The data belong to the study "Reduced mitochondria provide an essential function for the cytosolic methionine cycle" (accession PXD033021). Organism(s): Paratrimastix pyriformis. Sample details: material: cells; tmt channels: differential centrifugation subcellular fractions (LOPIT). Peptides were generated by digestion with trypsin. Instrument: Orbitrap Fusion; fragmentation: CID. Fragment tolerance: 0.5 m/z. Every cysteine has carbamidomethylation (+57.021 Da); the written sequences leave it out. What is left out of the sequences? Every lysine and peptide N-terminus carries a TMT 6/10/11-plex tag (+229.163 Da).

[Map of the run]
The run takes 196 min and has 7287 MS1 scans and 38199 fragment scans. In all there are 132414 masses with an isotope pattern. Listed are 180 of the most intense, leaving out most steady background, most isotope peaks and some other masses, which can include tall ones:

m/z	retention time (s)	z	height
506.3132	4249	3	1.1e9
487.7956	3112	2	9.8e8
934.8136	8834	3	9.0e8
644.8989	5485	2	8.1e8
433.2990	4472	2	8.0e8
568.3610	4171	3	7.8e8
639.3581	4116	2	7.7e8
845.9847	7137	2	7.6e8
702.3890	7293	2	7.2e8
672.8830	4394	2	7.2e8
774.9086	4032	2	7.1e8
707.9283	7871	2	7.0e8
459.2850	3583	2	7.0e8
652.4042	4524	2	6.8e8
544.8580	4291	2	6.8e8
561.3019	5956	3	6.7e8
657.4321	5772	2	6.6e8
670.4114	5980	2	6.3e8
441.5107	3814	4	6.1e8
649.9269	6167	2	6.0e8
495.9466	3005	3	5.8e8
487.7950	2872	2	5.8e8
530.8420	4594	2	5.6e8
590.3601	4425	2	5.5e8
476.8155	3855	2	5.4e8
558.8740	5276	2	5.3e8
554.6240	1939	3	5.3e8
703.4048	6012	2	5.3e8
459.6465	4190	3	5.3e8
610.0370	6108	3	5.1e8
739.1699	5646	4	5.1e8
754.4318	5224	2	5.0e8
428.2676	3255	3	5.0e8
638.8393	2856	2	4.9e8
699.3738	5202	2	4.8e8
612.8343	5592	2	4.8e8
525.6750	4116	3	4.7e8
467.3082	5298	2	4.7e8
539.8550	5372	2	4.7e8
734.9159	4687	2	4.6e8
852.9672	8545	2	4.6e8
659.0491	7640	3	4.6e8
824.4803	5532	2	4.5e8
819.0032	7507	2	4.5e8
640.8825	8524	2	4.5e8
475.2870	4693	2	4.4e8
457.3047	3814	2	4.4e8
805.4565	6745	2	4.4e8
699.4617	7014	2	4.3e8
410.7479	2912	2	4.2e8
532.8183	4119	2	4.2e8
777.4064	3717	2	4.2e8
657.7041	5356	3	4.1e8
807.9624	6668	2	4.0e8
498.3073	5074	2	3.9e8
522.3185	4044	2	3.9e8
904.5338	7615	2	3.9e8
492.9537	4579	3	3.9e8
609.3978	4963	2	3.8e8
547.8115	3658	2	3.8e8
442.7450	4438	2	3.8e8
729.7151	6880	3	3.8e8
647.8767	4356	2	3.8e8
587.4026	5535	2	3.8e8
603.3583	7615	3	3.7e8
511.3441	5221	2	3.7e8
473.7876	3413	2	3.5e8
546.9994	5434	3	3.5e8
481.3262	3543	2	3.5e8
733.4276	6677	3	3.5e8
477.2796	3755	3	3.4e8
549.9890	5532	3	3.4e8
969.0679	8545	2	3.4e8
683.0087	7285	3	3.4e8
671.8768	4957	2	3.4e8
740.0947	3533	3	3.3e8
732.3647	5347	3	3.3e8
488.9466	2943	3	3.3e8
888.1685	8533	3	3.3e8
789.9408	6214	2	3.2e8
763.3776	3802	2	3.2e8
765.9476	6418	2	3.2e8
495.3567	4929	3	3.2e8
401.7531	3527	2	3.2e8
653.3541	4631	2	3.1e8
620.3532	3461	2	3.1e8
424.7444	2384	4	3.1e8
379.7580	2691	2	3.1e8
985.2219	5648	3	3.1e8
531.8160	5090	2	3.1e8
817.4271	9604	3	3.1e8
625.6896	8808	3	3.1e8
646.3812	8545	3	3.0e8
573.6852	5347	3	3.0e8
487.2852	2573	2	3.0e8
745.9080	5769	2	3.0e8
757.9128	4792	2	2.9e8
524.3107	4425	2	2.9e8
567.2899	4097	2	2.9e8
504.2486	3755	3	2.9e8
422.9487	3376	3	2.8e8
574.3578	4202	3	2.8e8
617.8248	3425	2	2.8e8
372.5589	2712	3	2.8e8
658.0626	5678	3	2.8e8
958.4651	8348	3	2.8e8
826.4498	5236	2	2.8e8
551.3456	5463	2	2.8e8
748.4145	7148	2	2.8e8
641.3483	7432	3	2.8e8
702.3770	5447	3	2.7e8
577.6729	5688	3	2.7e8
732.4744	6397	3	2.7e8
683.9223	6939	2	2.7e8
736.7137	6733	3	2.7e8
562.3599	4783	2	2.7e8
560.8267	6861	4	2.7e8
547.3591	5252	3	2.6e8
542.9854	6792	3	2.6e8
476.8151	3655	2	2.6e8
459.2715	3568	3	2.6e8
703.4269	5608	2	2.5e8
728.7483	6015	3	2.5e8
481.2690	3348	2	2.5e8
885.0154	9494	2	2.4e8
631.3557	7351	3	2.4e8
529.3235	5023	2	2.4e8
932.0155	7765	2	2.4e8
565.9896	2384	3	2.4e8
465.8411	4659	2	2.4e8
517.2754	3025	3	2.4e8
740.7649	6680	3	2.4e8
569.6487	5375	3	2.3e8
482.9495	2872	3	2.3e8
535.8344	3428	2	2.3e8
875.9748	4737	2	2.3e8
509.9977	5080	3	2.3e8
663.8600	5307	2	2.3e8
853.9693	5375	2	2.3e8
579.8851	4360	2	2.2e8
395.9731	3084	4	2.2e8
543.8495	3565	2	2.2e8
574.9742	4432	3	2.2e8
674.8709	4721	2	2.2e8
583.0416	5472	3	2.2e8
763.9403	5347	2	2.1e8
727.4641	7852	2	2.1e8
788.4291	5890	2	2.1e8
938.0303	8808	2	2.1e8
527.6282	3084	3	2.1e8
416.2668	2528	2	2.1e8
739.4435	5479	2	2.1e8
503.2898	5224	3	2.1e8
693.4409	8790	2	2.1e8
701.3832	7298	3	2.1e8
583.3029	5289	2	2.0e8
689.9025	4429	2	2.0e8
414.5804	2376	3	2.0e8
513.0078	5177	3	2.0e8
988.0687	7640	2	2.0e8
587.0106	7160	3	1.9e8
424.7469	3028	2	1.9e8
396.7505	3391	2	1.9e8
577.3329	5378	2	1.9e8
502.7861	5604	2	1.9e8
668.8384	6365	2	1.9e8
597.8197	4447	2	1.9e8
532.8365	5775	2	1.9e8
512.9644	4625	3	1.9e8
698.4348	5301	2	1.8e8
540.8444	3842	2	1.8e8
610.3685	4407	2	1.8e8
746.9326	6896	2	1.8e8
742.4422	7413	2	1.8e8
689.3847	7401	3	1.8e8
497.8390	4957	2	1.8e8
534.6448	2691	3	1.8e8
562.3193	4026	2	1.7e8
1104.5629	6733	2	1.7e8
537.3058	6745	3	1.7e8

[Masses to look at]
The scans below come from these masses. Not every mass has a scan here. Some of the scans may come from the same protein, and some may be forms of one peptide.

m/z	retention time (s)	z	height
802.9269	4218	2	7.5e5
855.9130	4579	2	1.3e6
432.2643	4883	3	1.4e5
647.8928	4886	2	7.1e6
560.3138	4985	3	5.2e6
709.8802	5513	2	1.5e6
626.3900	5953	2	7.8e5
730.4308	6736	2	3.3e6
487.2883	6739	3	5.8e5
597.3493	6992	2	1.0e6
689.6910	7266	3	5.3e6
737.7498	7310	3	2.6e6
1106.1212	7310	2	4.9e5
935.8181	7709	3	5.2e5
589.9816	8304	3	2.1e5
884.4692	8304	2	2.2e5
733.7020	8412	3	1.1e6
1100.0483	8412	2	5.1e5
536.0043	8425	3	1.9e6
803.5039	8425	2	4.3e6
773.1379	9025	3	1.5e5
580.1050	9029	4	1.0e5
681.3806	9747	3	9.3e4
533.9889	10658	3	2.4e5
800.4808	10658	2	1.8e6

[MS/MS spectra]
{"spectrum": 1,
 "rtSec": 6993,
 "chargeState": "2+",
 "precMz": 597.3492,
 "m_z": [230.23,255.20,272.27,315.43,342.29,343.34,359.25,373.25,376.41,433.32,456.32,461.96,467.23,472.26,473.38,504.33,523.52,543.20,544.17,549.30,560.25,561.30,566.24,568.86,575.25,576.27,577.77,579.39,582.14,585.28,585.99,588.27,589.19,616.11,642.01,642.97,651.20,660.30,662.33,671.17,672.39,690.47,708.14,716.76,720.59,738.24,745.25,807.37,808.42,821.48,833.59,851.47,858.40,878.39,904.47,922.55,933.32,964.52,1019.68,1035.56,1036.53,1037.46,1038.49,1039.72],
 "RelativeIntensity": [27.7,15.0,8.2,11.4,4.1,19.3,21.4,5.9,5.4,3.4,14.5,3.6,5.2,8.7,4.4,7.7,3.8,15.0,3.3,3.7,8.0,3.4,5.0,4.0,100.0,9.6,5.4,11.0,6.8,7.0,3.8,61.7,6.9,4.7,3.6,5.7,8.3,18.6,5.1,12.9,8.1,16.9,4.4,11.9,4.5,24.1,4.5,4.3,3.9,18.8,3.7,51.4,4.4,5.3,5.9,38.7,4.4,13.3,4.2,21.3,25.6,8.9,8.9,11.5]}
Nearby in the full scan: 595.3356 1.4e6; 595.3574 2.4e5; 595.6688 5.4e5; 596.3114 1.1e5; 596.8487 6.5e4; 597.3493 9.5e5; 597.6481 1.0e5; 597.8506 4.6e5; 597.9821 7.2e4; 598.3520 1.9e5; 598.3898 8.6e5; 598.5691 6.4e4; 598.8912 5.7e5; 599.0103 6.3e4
Top hit: ILSFMTPR [99%]
From: F-box domain-containing protein (PAPYR_2684, A0ABQ8UNU8)
Peak identities:
- y2, 272.27
- y3, 373.25
- y4, 504.33
- y5, 651.20
- y6, 738.24
- y7, 851.47
- b1, 343.34
- b2, 456.32
- b4, 690.47
- b5, 821.48
- b6, 922.55
- b7, 1019.68
- y2-NH3, 255.20
- b6-H2O, 904.47
- precursor-H2O^2+, 588.27

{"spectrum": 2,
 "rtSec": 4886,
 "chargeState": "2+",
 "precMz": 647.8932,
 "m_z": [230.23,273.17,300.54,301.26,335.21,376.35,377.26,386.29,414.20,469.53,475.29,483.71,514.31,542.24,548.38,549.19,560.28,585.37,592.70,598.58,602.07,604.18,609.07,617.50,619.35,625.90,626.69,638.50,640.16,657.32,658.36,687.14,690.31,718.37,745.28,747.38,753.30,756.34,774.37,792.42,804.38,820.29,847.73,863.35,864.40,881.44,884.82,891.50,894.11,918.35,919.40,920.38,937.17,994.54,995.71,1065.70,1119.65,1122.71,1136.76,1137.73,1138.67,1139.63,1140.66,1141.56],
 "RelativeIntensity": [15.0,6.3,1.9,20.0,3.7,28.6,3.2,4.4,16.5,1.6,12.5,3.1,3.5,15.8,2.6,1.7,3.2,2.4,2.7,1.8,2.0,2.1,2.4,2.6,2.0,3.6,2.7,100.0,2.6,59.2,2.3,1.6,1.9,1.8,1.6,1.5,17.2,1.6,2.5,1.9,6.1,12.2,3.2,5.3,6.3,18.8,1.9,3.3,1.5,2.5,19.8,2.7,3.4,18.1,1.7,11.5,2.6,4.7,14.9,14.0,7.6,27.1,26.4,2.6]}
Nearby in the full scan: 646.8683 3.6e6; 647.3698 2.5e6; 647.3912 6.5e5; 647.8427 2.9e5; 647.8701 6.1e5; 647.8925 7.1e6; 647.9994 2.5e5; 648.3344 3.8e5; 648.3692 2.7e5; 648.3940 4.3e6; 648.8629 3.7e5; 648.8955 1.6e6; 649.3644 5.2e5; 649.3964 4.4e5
Top hit: ALQDYVK [99%]
From: Signal recognition particle subunit SRP68 (PAPYR_11330, A0ABQ8U6U6)
Peak identities:
- y1, 376.35
- y2, 475.29
- y3, 638.50
- y4, 753.30
- y5, 881.44
- y6, 994.54
- b1, 301.26
- b2, 414.20
- b3, 542.24
- b4, 657.32
- b5, 820.29
- b6, 919.40
- y5-H2O, 863.35
- y5-NH3, 864.40
- b4-NH3, 640.16
- a1, 273.17
- a2, 386.29
- a3, 514.31
- a6, 891.50
- b4 13C, 658.36
- b6 13C, 920.38
- y6 13C, 995.71

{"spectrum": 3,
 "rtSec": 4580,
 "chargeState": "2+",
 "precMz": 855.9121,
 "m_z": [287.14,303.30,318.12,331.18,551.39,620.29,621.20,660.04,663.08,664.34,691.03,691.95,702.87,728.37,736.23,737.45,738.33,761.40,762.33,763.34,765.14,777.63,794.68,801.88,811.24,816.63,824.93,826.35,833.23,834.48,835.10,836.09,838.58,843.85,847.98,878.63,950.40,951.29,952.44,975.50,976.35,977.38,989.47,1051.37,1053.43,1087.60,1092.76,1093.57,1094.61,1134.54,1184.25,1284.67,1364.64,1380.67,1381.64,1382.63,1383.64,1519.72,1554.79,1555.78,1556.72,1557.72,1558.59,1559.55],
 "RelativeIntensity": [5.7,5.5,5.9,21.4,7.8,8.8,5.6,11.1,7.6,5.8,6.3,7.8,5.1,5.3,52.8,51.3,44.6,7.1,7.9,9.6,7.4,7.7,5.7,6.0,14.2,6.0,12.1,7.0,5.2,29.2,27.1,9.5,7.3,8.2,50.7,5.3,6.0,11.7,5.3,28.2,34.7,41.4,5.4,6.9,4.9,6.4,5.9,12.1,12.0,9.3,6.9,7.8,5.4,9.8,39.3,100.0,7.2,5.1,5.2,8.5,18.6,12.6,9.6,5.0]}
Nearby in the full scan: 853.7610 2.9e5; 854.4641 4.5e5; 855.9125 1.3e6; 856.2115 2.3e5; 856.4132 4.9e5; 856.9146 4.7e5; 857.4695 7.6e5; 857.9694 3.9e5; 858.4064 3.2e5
Top hit: TPTMTVDCQICR [90%]
From: polynucleotide adenylyltransferase (PAPYR_54, A0ABQ8UXM0)
Peak identities:
- y5, 736.23
- y7, 950.40
- y8, 1051.37
- y11, 1380.67
- y11^2+, 691.03
- b1, 331.18
- b4, 660.04
- b5, 761.40
- b7, 975.50
- y2-NH3, 318.12
- y6-H2O, 833.23
- b11-NH3, 1519.72
- a1, 303.30

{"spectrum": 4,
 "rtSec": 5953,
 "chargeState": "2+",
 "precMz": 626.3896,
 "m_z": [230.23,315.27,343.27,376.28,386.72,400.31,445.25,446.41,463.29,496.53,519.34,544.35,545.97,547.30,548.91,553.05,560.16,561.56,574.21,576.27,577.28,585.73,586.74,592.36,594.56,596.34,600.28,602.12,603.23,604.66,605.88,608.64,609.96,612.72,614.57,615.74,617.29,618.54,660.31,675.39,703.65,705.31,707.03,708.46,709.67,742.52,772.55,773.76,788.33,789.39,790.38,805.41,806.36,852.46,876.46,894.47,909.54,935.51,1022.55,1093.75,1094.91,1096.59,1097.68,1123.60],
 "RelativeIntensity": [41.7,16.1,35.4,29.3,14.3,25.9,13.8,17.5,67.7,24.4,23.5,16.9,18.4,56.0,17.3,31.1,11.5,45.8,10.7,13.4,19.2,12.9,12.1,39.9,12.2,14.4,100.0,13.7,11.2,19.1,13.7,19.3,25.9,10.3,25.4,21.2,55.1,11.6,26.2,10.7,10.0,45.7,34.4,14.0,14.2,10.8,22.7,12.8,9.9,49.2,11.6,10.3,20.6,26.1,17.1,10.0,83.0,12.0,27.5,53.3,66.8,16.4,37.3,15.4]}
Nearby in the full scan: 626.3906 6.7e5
Top hit: LGFIESK [99%]
From: F-box domain-containing protein (PAPYR_2684, A0ABQ8UNU8)
Peak identities:
- y1, 376.28
- y2, 463.29
- y3, 592.36
- y4, 705.31
- y5, 852.46
- y6, 909.54
- b1, 343.27
- b2, 400.31
- b3, 547.30
- b4, 660.31
- b5, 789.39
- b6, 876.46
- y2-H2O, 445.25
- a1, 315.27
- a3, 519.34
- precursor-H2O^2+, 617.29
- b5 13C, 790.38

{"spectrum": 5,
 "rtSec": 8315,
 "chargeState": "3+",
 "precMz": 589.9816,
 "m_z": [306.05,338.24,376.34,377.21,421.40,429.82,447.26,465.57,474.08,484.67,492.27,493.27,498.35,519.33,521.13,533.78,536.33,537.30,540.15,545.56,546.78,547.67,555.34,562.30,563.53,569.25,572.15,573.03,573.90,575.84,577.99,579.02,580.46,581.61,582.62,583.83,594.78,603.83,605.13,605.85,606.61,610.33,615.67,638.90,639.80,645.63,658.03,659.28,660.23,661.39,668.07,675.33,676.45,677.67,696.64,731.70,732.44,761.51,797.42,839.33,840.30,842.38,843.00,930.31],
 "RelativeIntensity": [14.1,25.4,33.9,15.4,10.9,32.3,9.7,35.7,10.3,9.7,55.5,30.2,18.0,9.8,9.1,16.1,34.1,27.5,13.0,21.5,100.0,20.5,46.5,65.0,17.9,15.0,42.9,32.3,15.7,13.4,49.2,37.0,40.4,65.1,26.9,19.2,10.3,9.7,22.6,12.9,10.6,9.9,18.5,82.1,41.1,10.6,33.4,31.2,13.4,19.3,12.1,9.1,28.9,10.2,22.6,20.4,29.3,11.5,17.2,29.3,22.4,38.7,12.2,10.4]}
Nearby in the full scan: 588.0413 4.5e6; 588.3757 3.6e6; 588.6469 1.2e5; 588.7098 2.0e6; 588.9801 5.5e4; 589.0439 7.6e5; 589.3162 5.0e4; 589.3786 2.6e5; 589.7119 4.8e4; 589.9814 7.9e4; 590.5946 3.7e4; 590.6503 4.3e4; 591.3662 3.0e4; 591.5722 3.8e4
Top hit: SIVEAEAYALWMR [99%]
From: Signal recognition particle subunit SRP68 (PAPYR_11330, A0ABQ8U6U6)
Peak identities:
- y2, 306.05
- y3, 492.27
- y4, 605.13
- y5, 676.45
- y6, 839.33
- b6^2+, 429.82
- b7^2+, 465.57
- b8^2+, 546.78
- b10^2+, 638.90
- b12^2+, 797.42

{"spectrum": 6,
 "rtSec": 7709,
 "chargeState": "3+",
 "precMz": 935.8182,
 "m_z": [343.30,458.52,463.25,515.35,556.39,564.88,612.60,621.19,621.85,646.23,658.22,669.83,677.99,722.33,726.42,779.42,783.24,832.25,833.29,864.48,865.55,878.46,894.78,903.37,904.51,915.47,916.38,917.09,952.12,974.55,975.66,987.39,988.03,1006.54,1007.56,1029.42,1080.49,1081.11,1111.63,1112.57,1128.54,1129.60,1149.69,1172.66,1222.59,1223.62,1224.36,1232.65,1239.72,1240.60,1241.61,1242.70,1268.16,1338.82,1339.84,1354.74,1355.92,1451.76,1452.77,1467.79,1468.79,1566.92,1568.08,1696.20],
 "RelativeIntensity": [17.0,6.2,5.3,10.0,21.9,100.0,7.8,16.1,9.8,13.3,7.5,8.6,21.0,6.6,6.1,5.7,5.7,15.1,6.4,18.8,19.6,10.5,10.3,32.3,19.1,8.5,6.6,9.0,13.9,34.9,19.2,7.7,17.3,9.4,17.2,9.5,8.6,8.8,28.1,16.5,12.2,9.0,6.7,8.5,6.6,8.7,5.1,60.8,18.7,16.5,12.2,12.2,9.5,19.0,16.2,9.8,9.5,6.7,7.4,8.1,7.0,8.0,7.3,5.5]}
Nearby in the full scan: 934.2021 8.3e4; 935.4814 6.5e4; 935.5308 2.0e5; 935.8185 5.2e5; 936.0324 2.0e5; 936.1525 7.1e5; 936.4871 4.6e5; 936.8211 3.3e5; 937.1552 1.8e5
Top hit: DSPEQENVLLIVQHAAWSTDAPR [99%]
From: Scavenger mRNA decapping enzyme (PAPYR_3683, A0ABQ8UPB1)
Peak identities:
- y3, 343.30
- y6, 646.23
- y7, 832.25
- y8, 903.37
- y9, 974.55
- y10, 1111.63
- y10^2+, 556.39
- y11, 1239.72
- y12, 1338.82
- y12^2+, 669.83
- y13, 1451.76
- y13^2+, 726.42
- y14^2+, 783.24
- b4, 658.22
- b6, 915.47
- b7, 1029.42
- b7^2+, 515.35
- b8, 1128.54
- b8^2+, 564.88
- b10, 1354.74
- b10^2+, 677.99
- b11, 1467.79
- b12, 1566.92
- b15^2+, 952.12
- b17^2+, 1080.49
- y7 13C, 833.29
- y8 13C, 904.51
- y9 13C, 975.66
- y10 13C, 1112.57
- b8 13C, 1129.60
- y11 13C, 1240.60
- y12 13C, 1339.84
- b10 13C, 1355.92
- y13 13C, 1452.77
- b11 13C, 1468.79
- b12 13C, 1568.08

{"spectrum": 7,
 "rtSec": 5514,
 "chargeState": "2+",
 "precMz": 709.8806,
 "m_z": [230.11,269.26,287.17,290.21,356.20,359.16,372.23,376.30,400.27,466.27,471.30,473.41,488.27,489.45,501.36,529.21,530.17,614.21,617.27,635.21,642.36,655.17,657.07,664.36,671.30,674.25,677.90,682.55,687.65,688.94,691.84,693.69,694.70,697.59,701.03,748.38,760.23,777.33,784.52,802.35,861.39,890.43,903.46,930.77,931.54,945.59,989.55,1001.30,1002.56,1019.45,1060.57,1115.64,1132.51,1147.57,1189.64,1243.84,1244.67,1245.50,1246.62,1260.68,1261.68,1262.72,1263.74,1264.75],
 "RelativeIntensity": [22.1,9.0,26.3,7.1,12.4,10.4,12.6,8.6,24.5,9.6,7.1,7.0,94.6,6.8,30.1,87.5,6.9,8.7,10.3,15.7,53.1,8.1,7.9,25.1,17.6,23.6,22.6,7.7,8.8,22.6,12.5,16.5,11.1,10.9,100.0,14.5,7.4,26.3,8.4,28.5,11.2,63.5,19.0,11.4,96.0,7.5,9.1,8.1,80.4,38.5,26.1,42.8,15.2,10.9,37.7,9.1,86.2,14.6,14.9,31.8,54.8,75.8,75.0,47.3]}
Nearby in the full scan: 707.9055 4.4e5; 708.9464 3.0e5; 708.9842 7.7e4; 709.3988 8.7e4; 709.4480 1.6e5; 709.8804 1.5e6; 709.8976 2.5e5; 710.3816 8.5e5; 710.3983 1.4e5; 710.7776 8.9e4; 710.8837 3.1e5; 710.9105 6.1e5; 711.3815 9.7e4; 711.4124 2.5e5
Top hit: GLEICEAIER [99%]
From: polynucleotide adenylyltransferase (PAPYR_54, A0ABQ8UXM0)
Peak identities:
- y4, 488.27
- y5, 617.27
- y6, 777.33
- y7, 890.43
- y8, 1019.45
- y9, 1132.51
- b1, 287.17
- b2, 400.27
- b3, 529.21
- b4, 642.36
- b5, 802.35
- b6, 931.54
- b7, 1002.56
- b8, 1115.64
- b9, 1244.67
- y4-NH3, 471.30
- y6-NH3, 760.23
- a2, 372.23
- a3, 501.36
- a6, 903.46
- precursor-H2O^2+, 701.03
- y4 13C, 489.45
- b3 13C, 530.17
- b9 13C, 1245.50

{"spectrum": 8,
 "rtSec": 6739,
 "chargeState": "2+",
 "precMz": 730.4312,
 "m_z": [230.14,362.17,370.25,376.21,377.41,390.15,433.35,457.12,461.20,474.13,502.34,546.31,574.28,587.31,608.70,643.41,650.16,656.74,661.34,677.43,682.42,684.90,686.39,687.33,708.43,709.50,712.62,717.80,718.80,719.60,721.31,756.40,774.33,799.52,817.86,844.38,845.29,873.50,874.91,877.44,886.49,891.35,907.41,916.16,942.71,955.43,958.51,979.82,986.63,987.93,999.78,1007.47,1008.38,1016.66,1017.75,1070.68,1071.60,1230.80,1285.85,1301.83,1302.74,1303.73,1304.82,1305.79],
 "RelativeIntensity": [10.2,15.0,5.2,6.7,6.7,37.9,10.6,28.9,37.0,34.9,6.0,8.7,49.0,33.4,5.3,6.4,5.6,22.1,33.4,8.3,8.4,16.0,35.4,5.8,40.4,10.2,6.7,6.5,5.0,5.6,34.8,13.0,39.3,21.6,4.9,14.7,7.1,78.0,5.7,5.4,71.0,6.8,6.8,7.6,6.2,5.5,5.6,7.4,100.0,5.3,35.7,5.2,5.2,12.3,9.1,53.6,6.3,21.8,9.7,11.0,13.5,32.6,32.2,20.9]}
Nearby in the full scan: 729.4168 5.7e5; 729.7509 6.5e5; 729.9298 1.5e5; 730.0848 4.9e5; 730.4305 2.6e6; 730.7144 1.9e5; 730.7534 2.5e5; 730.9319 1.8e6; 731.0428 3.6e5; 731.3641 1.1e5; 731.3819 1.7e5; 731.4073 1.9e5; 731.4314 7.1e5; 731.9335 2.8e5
Top hit: CALSLVLPTTR [99%]
From: Scavenger mRNA decapping enzyme (PAPYR_3683, A0ABQ8UPB1)
Peak identities:
- y4, 474.13
- y5, 587.31
- y6, 686.39
- y7, 799.52
- y8, 886.49
- y9, 999.78
- y10, 1070.68
- b1, 390.15
- b2, 461.20
- b3, 574.28
- b4, 661.34
- b5, 774.33
- b6, 873.50
- b7, 986.63
- b10, 1285.85
- y4-NH3, 457.12
- b4-H2O, 643.41
- b5-H2O, 756.40
- a1, 362.17
- a2, 433.35
- a3, 546.31
- a7, 958.51
- precursor-H2O^2+, 721.31
- y6 13C, 687.33
- y10 13C, 1071.60

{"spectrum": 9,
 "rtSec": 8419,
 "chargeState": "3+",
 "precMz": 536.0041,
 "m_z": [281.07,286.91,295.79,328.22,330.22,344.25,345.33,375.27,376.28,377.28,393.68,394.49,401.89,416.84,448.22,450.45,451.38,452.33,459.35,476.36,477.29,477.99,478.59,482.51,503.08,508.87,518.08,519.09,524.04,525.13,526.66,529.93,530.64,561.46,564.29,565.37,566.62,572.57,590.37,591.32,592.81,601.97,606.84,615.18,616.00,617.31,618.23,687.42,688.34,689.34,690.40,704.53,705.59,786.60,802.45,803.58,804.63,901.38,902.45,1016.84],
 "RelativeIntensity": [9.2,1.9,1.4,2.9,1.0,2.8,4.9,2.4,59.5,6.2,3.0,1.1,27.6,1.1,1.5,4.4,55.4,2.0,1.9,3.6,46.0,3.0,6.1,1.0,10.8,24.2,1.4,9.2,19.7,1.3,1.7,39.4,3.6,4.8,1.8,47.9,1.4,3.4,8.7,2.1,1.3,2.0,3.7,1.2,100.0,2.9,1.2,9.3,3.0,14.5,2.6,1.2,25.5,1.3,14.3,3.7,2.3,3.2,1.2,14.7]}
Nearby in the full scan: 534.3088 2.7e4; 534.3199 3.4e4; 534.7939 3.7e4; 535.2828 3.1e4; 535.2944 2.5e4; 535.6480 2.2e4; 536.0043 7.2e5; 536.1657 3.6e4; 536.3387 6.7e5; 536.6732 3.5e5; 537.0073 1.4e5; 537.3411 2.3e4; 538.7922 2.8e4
Top hit: FALQLVDLTK [99%]
From: Signal recognition particle subunit SRP68 (PAPYR_11330, A0ABQ8U6U6)
Peak identities:
- y1, 376.28
- y2, 477.29
- y3, 590.37
- y4, 705.59
- b3, 561.46
- b4, 689.34
- b5, 802.45
- b5^2+, 401.89
- b6, 901.38
- b6^2+, 451.38
- b7, 1016.84
- b7^2+, 508.87
- b8^2+, 565.37
- y4-H2O, 687.42
- y6-H2O^2+, 450.45
- precursor-H2O^3+, 529.93
- y3 13C, 591.32
- b4 13C, 690.40
- b5 13C, 803.58
- b6 13C, 902.45

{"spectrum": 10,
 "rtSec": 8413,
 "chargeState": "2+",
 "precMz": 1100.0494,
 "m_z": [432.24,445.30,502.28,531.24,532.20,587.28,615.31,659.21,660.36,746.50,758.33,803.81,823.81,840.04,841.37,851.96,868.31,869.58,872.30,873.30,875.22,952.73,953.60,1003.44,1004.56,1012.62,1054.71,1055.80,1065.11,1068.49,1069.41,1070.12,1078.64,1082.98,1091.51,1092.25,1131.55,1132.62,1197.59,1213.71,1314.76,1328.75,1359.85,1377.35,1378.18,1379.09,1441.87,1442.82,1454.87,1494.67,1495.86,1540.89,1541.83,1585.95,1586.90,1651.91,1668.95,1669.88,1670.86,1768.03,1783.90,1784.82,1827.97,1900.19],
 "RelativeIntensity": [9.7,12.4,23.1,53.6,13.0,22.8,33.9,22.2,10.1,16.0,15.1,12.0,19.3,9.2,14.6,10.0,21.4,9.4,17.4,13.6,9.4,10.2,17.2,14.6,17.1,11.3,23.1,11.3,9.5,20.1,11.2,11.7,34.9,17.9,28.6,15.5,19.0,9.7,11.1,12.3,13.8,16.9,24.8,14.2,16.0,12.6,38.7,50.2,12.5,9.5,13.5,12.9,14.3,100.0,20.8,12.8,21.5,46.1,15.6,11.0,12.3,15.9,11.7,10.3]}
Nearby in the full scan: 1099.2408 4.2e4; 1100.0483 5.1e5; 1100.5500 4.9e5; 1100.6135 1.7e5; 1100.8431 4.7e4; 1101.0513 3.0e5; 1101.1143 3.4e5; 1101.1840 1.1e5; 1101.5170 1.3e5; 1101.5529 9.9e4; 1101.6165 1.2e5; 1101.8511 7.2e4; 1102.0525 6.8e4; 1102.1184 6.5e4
Top hit: WDQVNMQSLYCLGISR [99%]
From: Scavenger mRNA decapping enzyme (PAPYR_3683, A0ABQ8UPB1)
Peak identities:
- y4, 432.24
- y7, 868.31
- y9, 1068.49
- y12, 1441.87
- y13, 1540.89
- y14, 1668.95
- y15, 1783.90
- b2, 531.24
- b3, 659.21
- b4, 758.33
- b5, 872.30
- b6, 1003.44
- b7, 1131.55
- b10, 1494.67
- b2 13C, 532.20
- b3 13C, 660.36
- y9 13C, 1069.41
- b7 13C, 1132.62
- y13 13C, 1541.83
- y15 13C, 1784.82

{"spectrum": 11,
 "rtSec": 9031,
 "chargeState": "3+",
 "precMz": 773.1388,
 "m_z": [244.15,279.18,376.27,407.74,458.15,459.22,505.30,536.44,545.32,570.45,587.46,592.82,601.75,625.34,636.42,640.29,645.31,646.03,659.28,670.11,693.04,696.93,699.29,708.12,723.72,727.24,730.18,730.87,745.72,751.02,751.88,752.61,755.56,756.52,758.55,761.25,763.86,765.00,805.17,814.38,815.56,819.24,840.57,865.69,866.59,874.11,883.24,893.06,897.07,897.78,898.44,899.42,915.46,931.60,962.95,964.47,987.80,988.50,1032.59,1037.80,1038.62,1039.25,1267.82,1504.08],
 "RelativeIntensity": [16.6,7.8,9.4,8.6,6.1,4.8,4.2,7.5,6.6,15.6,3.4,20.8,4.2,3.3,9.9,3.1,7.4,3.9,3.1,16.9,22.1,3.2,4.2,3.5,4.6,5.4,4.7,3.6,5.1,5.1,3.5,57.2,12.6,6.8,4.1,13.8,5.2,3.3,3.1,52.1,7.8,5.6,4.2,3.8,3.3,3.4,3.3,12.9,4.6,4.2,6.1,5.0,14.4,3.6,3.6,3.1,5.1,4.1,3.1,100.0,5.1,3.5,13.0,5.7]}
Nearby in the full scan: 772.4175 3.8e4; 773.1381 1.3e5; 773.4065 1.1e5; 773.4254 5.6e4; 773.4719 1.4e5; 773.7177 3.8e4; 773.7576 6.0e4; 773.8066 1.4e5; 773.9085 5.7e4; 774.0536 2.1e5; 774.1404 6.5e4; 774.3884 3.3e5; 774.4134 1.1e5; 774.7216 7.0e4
Top hit: VPPAPLLATLSLTPM[+15.9949]PPK [90%]
From: Signal recognition particle subunit SRP68 (PAPYR_11330, A0ABQ8U6U6)
Peak identities:
- y1, 376.27
- y3, 570.45
- y5, 814.38
- y5^2+, 407.74
- y6, 915.46
- b8, 988.50
- b9^2+, 545.32
- b13, 1504.08
- b13^2+, 752.61
- b3-H2O, 505.30
- b9-H2O^2+, 536.44
- b10-H2O^2+, 592.82
- b11-H2O^2+, 636.42
- b12-H2O^2+, 693.04
- y5 13C, 815.56

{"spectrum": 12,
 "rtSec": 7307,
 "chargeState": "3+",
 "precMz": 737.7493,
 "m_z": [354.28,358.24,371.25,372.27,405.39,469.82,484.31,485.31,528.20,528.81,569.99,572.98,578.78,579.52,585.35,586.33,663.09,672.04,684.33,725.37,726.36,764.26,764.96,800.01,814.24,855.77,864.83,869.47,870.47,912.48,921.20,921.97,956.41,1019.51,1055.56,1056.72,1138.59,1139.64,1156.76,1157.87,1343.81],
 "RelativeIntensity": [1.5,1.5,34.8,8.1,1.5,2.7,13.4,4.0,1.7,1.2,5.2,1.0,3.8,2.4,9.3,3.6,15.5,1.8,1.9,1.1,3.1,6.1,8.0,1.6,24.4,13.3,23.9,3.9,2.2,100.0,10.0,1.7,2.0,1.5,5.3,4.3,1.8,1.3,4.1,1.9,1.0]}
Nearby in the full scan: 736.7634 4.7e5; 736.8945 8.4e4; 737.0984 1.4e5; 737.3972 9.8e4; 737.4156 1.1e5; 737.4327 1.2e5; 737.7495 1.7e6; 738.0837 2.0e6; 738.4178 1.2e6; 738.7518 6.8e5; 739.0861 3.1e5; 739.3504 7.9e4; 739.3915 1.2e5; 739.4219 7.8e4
Top hit: QPATVTEVTWQGVTIPVR [98%]
From: Signal recognition particle subunit SRP68 (PAPYR_11330, A0ABQ8U6U6)
Peak identities:
- y3, 371.25
- y4, 484.31
- y5, 585.35
- y8, 869.47
- b1, 358.24
- b5, 726.36
- b12^2+, 764.26
- b13^2+, 814.24
- b14^2+, 864.83
- b15^2+, 921.20
- b10-H2O^2+, 663.09
- b14-H2O^2+, 855.77
- b15-H2O^2+, 912.48
- y3 13C, 372.27
- y4 13C, 485.31
- y5 13C, 586.33
- y8 13C, 870.47

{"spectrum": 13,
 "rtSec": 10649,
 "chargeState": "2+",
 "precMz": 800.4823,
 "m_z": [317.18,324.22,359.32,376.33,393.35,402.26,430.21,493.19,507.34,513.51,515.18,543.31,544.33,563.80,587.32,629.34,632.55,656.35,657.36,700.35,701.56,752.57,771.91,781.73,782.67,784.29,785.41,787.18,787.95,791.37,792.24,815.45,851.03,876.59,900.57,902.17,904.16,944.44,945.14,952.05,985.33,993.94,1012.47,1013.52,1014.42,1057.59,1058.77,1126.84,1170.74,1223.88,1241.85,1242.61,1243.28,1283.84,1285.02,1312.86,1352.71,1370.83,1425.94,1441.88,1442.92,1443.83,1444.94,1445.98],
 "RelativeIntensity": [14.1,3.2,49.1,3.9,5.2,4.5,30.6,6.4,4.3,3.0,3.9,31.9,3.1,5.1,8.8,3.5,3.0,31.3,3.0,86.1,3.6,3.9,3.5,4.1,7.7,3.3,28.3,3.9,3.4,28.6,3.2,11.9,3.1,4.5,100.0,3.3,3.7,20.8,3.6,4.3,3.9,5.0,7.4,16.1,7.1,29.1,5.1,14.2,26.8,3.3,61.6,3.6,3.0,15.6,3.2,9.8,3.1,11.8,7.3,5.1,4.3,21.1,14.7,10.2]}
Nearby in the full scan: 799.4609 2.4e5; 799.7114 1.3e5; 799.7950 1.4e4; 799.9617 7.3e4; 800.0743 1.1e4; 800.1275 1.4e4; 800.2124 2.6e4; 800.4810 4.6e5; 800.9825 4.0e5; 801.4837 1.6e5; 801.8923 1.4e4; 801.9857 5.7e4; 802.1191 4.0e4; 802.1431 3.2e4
Top hit: SLLLEDIIDALR [99%]
From: Scavenger mRNA decapping enzyme (PAPYR_3683, A0ABQ8UPB1)
Peak identities:
- y3, 359.32
- y5, 587.32
- y6, 700.35
- y7, 815.45
- y8, 944.44
- y9, 1057.59
- y10, 1170.74
- y11, 1283.84
- b1, 317.18
- b2, 430.21
- b3, 543.31
- b4, 656.35
- b5, 785.41
- b6, 900.57
- b7, 1013.52
- b8, 1126.84
- b9, 1241.85
- b10, 1312.86
- b11, 1425.94
- a2, 402.26
- precursor-H2O^2+, 791.37
- b3 13C, 544.33
- b4 13C, 657.36
- b7 13C, 1014.42
- y9 13C, 1058.77
- y11 13C, 1285.02

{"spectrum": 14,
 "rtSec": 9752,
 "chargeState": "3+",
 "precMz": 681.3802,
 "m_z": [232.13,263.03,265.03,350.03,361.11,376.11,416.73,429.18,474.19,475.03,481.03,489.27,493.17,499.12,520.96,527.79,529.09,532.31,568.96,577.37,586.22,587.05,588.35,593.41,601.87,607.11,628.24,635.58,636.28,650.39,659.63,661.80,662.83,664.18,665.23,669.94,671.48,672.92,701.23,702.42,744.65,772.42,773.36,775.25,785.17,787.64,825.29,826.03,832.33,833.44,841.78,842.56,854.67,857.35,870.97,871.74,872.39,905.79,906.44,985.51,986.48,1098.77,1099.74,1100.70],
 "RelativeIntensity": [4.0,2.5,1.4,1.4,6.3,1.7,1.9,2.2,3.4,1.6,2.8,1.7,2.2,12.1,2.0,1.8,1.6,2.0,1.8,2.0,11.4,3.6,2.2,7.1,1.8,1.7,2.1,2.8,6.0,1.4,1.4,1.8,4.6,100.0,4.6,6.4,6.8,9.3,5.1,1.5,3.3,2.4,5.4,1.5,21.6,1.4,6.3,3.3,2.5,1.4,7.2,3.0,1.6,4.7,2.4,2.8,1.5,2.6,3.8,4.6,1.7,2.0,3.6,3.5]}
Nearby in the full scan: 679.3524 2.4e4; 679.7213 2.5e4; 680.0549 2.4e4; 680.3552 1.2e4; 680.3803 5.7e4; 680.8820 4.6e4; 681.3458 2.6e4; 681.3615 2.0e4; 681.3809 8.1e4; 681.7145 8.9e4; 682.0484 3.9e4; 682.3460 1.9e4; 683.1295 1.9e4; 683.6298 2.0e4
Top hit: LATDNIQWVANILEGR [90%]
From: Scavenger mRNA decapping enzyme (PAPYR_3683, A0ABQ8UPB1)
Peak identities:
- y2, 232.13
- y3, 361.11
- y4, 474.19
- y6, 701.23
- y7, 772.42
- y10^2+, 593.41
- b6, 857.35
- b7, 985.51
- b8^2+, 586.22
- b10^2+, 671.48
- b12^2+, 785.17
- y6 13C, 702.42
- b7 13C, 986.48

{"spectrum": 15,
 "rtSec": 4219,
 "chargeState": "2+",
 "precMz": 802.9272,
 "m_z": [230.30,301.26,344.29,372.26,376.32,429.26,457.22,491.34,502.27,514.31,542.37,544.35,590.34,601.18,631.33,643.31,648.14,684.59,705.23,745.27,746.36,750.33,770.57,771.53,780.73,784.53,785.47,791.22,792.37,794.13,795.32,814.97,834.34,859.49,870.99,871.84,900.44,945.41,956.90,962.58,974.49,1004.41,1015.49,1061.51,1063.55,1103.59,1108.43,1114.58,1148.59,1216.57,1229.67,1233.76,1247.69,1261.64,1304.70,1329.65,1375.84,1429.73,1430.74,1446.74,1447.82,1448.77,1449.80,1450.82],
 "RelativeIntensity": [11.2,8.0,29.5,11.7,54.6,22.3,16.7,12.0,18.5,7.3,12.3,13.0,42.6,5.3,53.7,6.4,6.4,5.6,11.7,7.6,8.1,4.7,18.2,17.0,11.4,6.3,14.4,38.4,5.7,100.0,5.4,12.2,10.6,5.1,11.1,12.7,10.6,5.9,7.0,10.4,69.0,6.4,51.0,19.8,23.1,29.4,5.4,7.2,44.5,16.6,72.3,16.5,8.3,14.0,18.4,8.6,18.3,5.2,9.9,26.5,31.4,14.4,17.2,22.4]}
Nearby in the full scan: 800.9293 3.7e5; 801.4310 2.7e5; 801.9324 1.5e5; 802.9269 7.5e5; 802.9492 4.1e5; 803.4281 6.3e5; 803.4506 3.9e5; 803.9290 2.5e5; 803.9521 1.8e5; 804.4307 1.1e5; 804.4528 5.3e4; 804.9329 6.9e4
Top hit: NISGGSNDEILTR [99%]
From: HAD family phosphatase (PAPYR_5149, A0ABQ8UIN1)
Peak identities:
- y4, 502.27
- y5, 631.33
- y6, 746.36
- y9, 1004.41
- y10, 1061.51
- y11, 1148.59
- y12, 1261.64
- b1, 344.29
- b2, 457.22
- b3, 544.35
- b6, 745.27
- b7, 859.49
- b8, 974.49
- b9, 1103.59
- b10, 1216.57
- b11, 1329.65
- b12, 1430.74
- y3-NH3, 372.26
- a2, 429.26
- precursor-H2O^2+, 794.13

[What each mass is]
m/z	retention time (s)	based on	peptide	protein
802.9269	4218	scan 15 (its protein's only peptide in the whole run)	NISGGSNDEILTR	HAD family phosphatase (A0ABQ8UIN1) (rests on one peptide)
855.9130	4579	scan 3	TPTMTVDCQICR	polynucleotide adenylyltransferase (A0ABQ8UXM0)
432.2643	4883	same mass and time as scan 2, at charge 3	ALQDYVK	Signal recognition particle subunit SRP68 (A0ABQ8U6U6)
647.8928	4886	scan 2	ALQDYVK	Signal recognition particle subunit SRP68 (A0ABQ8U6U6)
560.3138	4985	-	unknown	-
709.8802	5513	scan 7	GLEICEAIER	polynucleotide adenylyltransferase (A0ABQ8UXM0)
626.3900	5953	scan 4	LGFIESK	F-box domain-containing protein (A0ABQ8UNU8)
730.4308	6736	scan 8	CALSLVLPTTR	Scavenger mRNA decapping enzyme (A0ABQ8UPB1)
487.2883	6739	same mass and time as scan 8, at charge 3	CALSLVLPTTR	Scavenger mRNA decapping enzyme (A0ABQ8UPB1)
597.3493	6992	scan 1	ILSFMTPR	F-box domain-containing protein (A0ABQ8UNU8)
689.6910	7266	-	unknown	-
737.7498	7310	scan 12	QPATVTEVTWQGVTIPVR	Signal recognition particle subunit SRP68 (A0ABQ8U6U6)
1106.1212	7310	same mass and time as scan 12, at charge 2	QPATVTEVTWQGVTIPVR	Signal recognition particle subunit SRP68 (A0ABQ8U6U6)
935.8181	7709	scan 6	DSPEQENVLLIVQHAAWSTDAPR	Scavenger mRNA decapping enzyme (A0ABQ8UPB1)
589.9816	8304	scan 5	SIVEAEAYALWMR	Signal recognition particle subunit SRP68 (A0ABQ8U6U6)
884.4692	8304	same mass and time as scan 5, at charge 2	SIVEAEAYALWMR	Signal recognition particle subunit SRP68 (A0ABQ8U6U6)
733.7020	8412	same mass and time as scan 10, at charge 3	WDQVNMQSLYCLGISR	Scavenger mRNA decapping enzyme (A0ABQ8UPB1)
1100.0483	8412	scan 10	WDQVNMQSLYCLGISR	Scavenger mRNA decapping enzyme (A0ABQ8UPB1)
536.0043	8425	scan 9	FALQLVDLTK	Signal recognition particle subunit SRP68 (A0ABQ8U6U6)
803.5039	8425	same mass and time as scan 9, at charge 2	FALQLVDLTK	Signal recognition particle subunit SRP68 (A0ABQ8U6U6)
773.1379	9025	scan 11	VPPAPLLATLSLTPM[+15.9949]PPK	Signal recognition particle subunit SRP68 (A0ABQ8U6U6)
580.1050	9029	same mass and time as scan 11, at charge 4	VPPAPLLATLSLTPM[+15.9949]PPK	Signal recognition particle subunit SRP68 (A0ABQ8U6U6)
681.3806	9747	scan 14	LATDNIQWVANILEGR	Scavenger mRNA decapping enzyme (A0ABQ8UPB1)
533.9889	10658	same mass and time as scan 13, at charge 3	SLLLEDIIDALR	Scavenger mRNA decapping enzyme (A0ABQ8UPB1)
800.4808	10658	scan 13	SLLLEDIIDALR	Scavenger mRNA decapping enzyme (A0ABQ8UPB1)

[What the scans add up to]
- Scans 1 and 4: 2 peptides of F-box domain-containing protein (PAPYR_2684, A0ABQ8UNU8). These scans cover residues 69-76 and 154-160 of its 458 residues.
- Scans 2, 5, 9, 11 and 12: 5 peptides of Signal recognition particle subunit SRP68 (PAPYR_11330, A0ABQ8U6U6). These scans cover residues 122-131, 138-150, 257-274, 349-355 and 780-797 of its 838 residues.
- Scans 3 and 7: 2 peptides of polynucleotide adenylyltransferase (PAPYR_54, A0ABQ8UXM0). These scans cover residues 322-331 and 472-483 of its 555 residues.
- Scans 6, 8, 10, 13 and 14: 5 peptides of Scavenger mRNA decapping enzyme (PAPYR_3683, A0ABQ8UPB1). These scans cover residues 54-76, 158-173, 198-213, 283-294 and 303-313 of its 330 residues.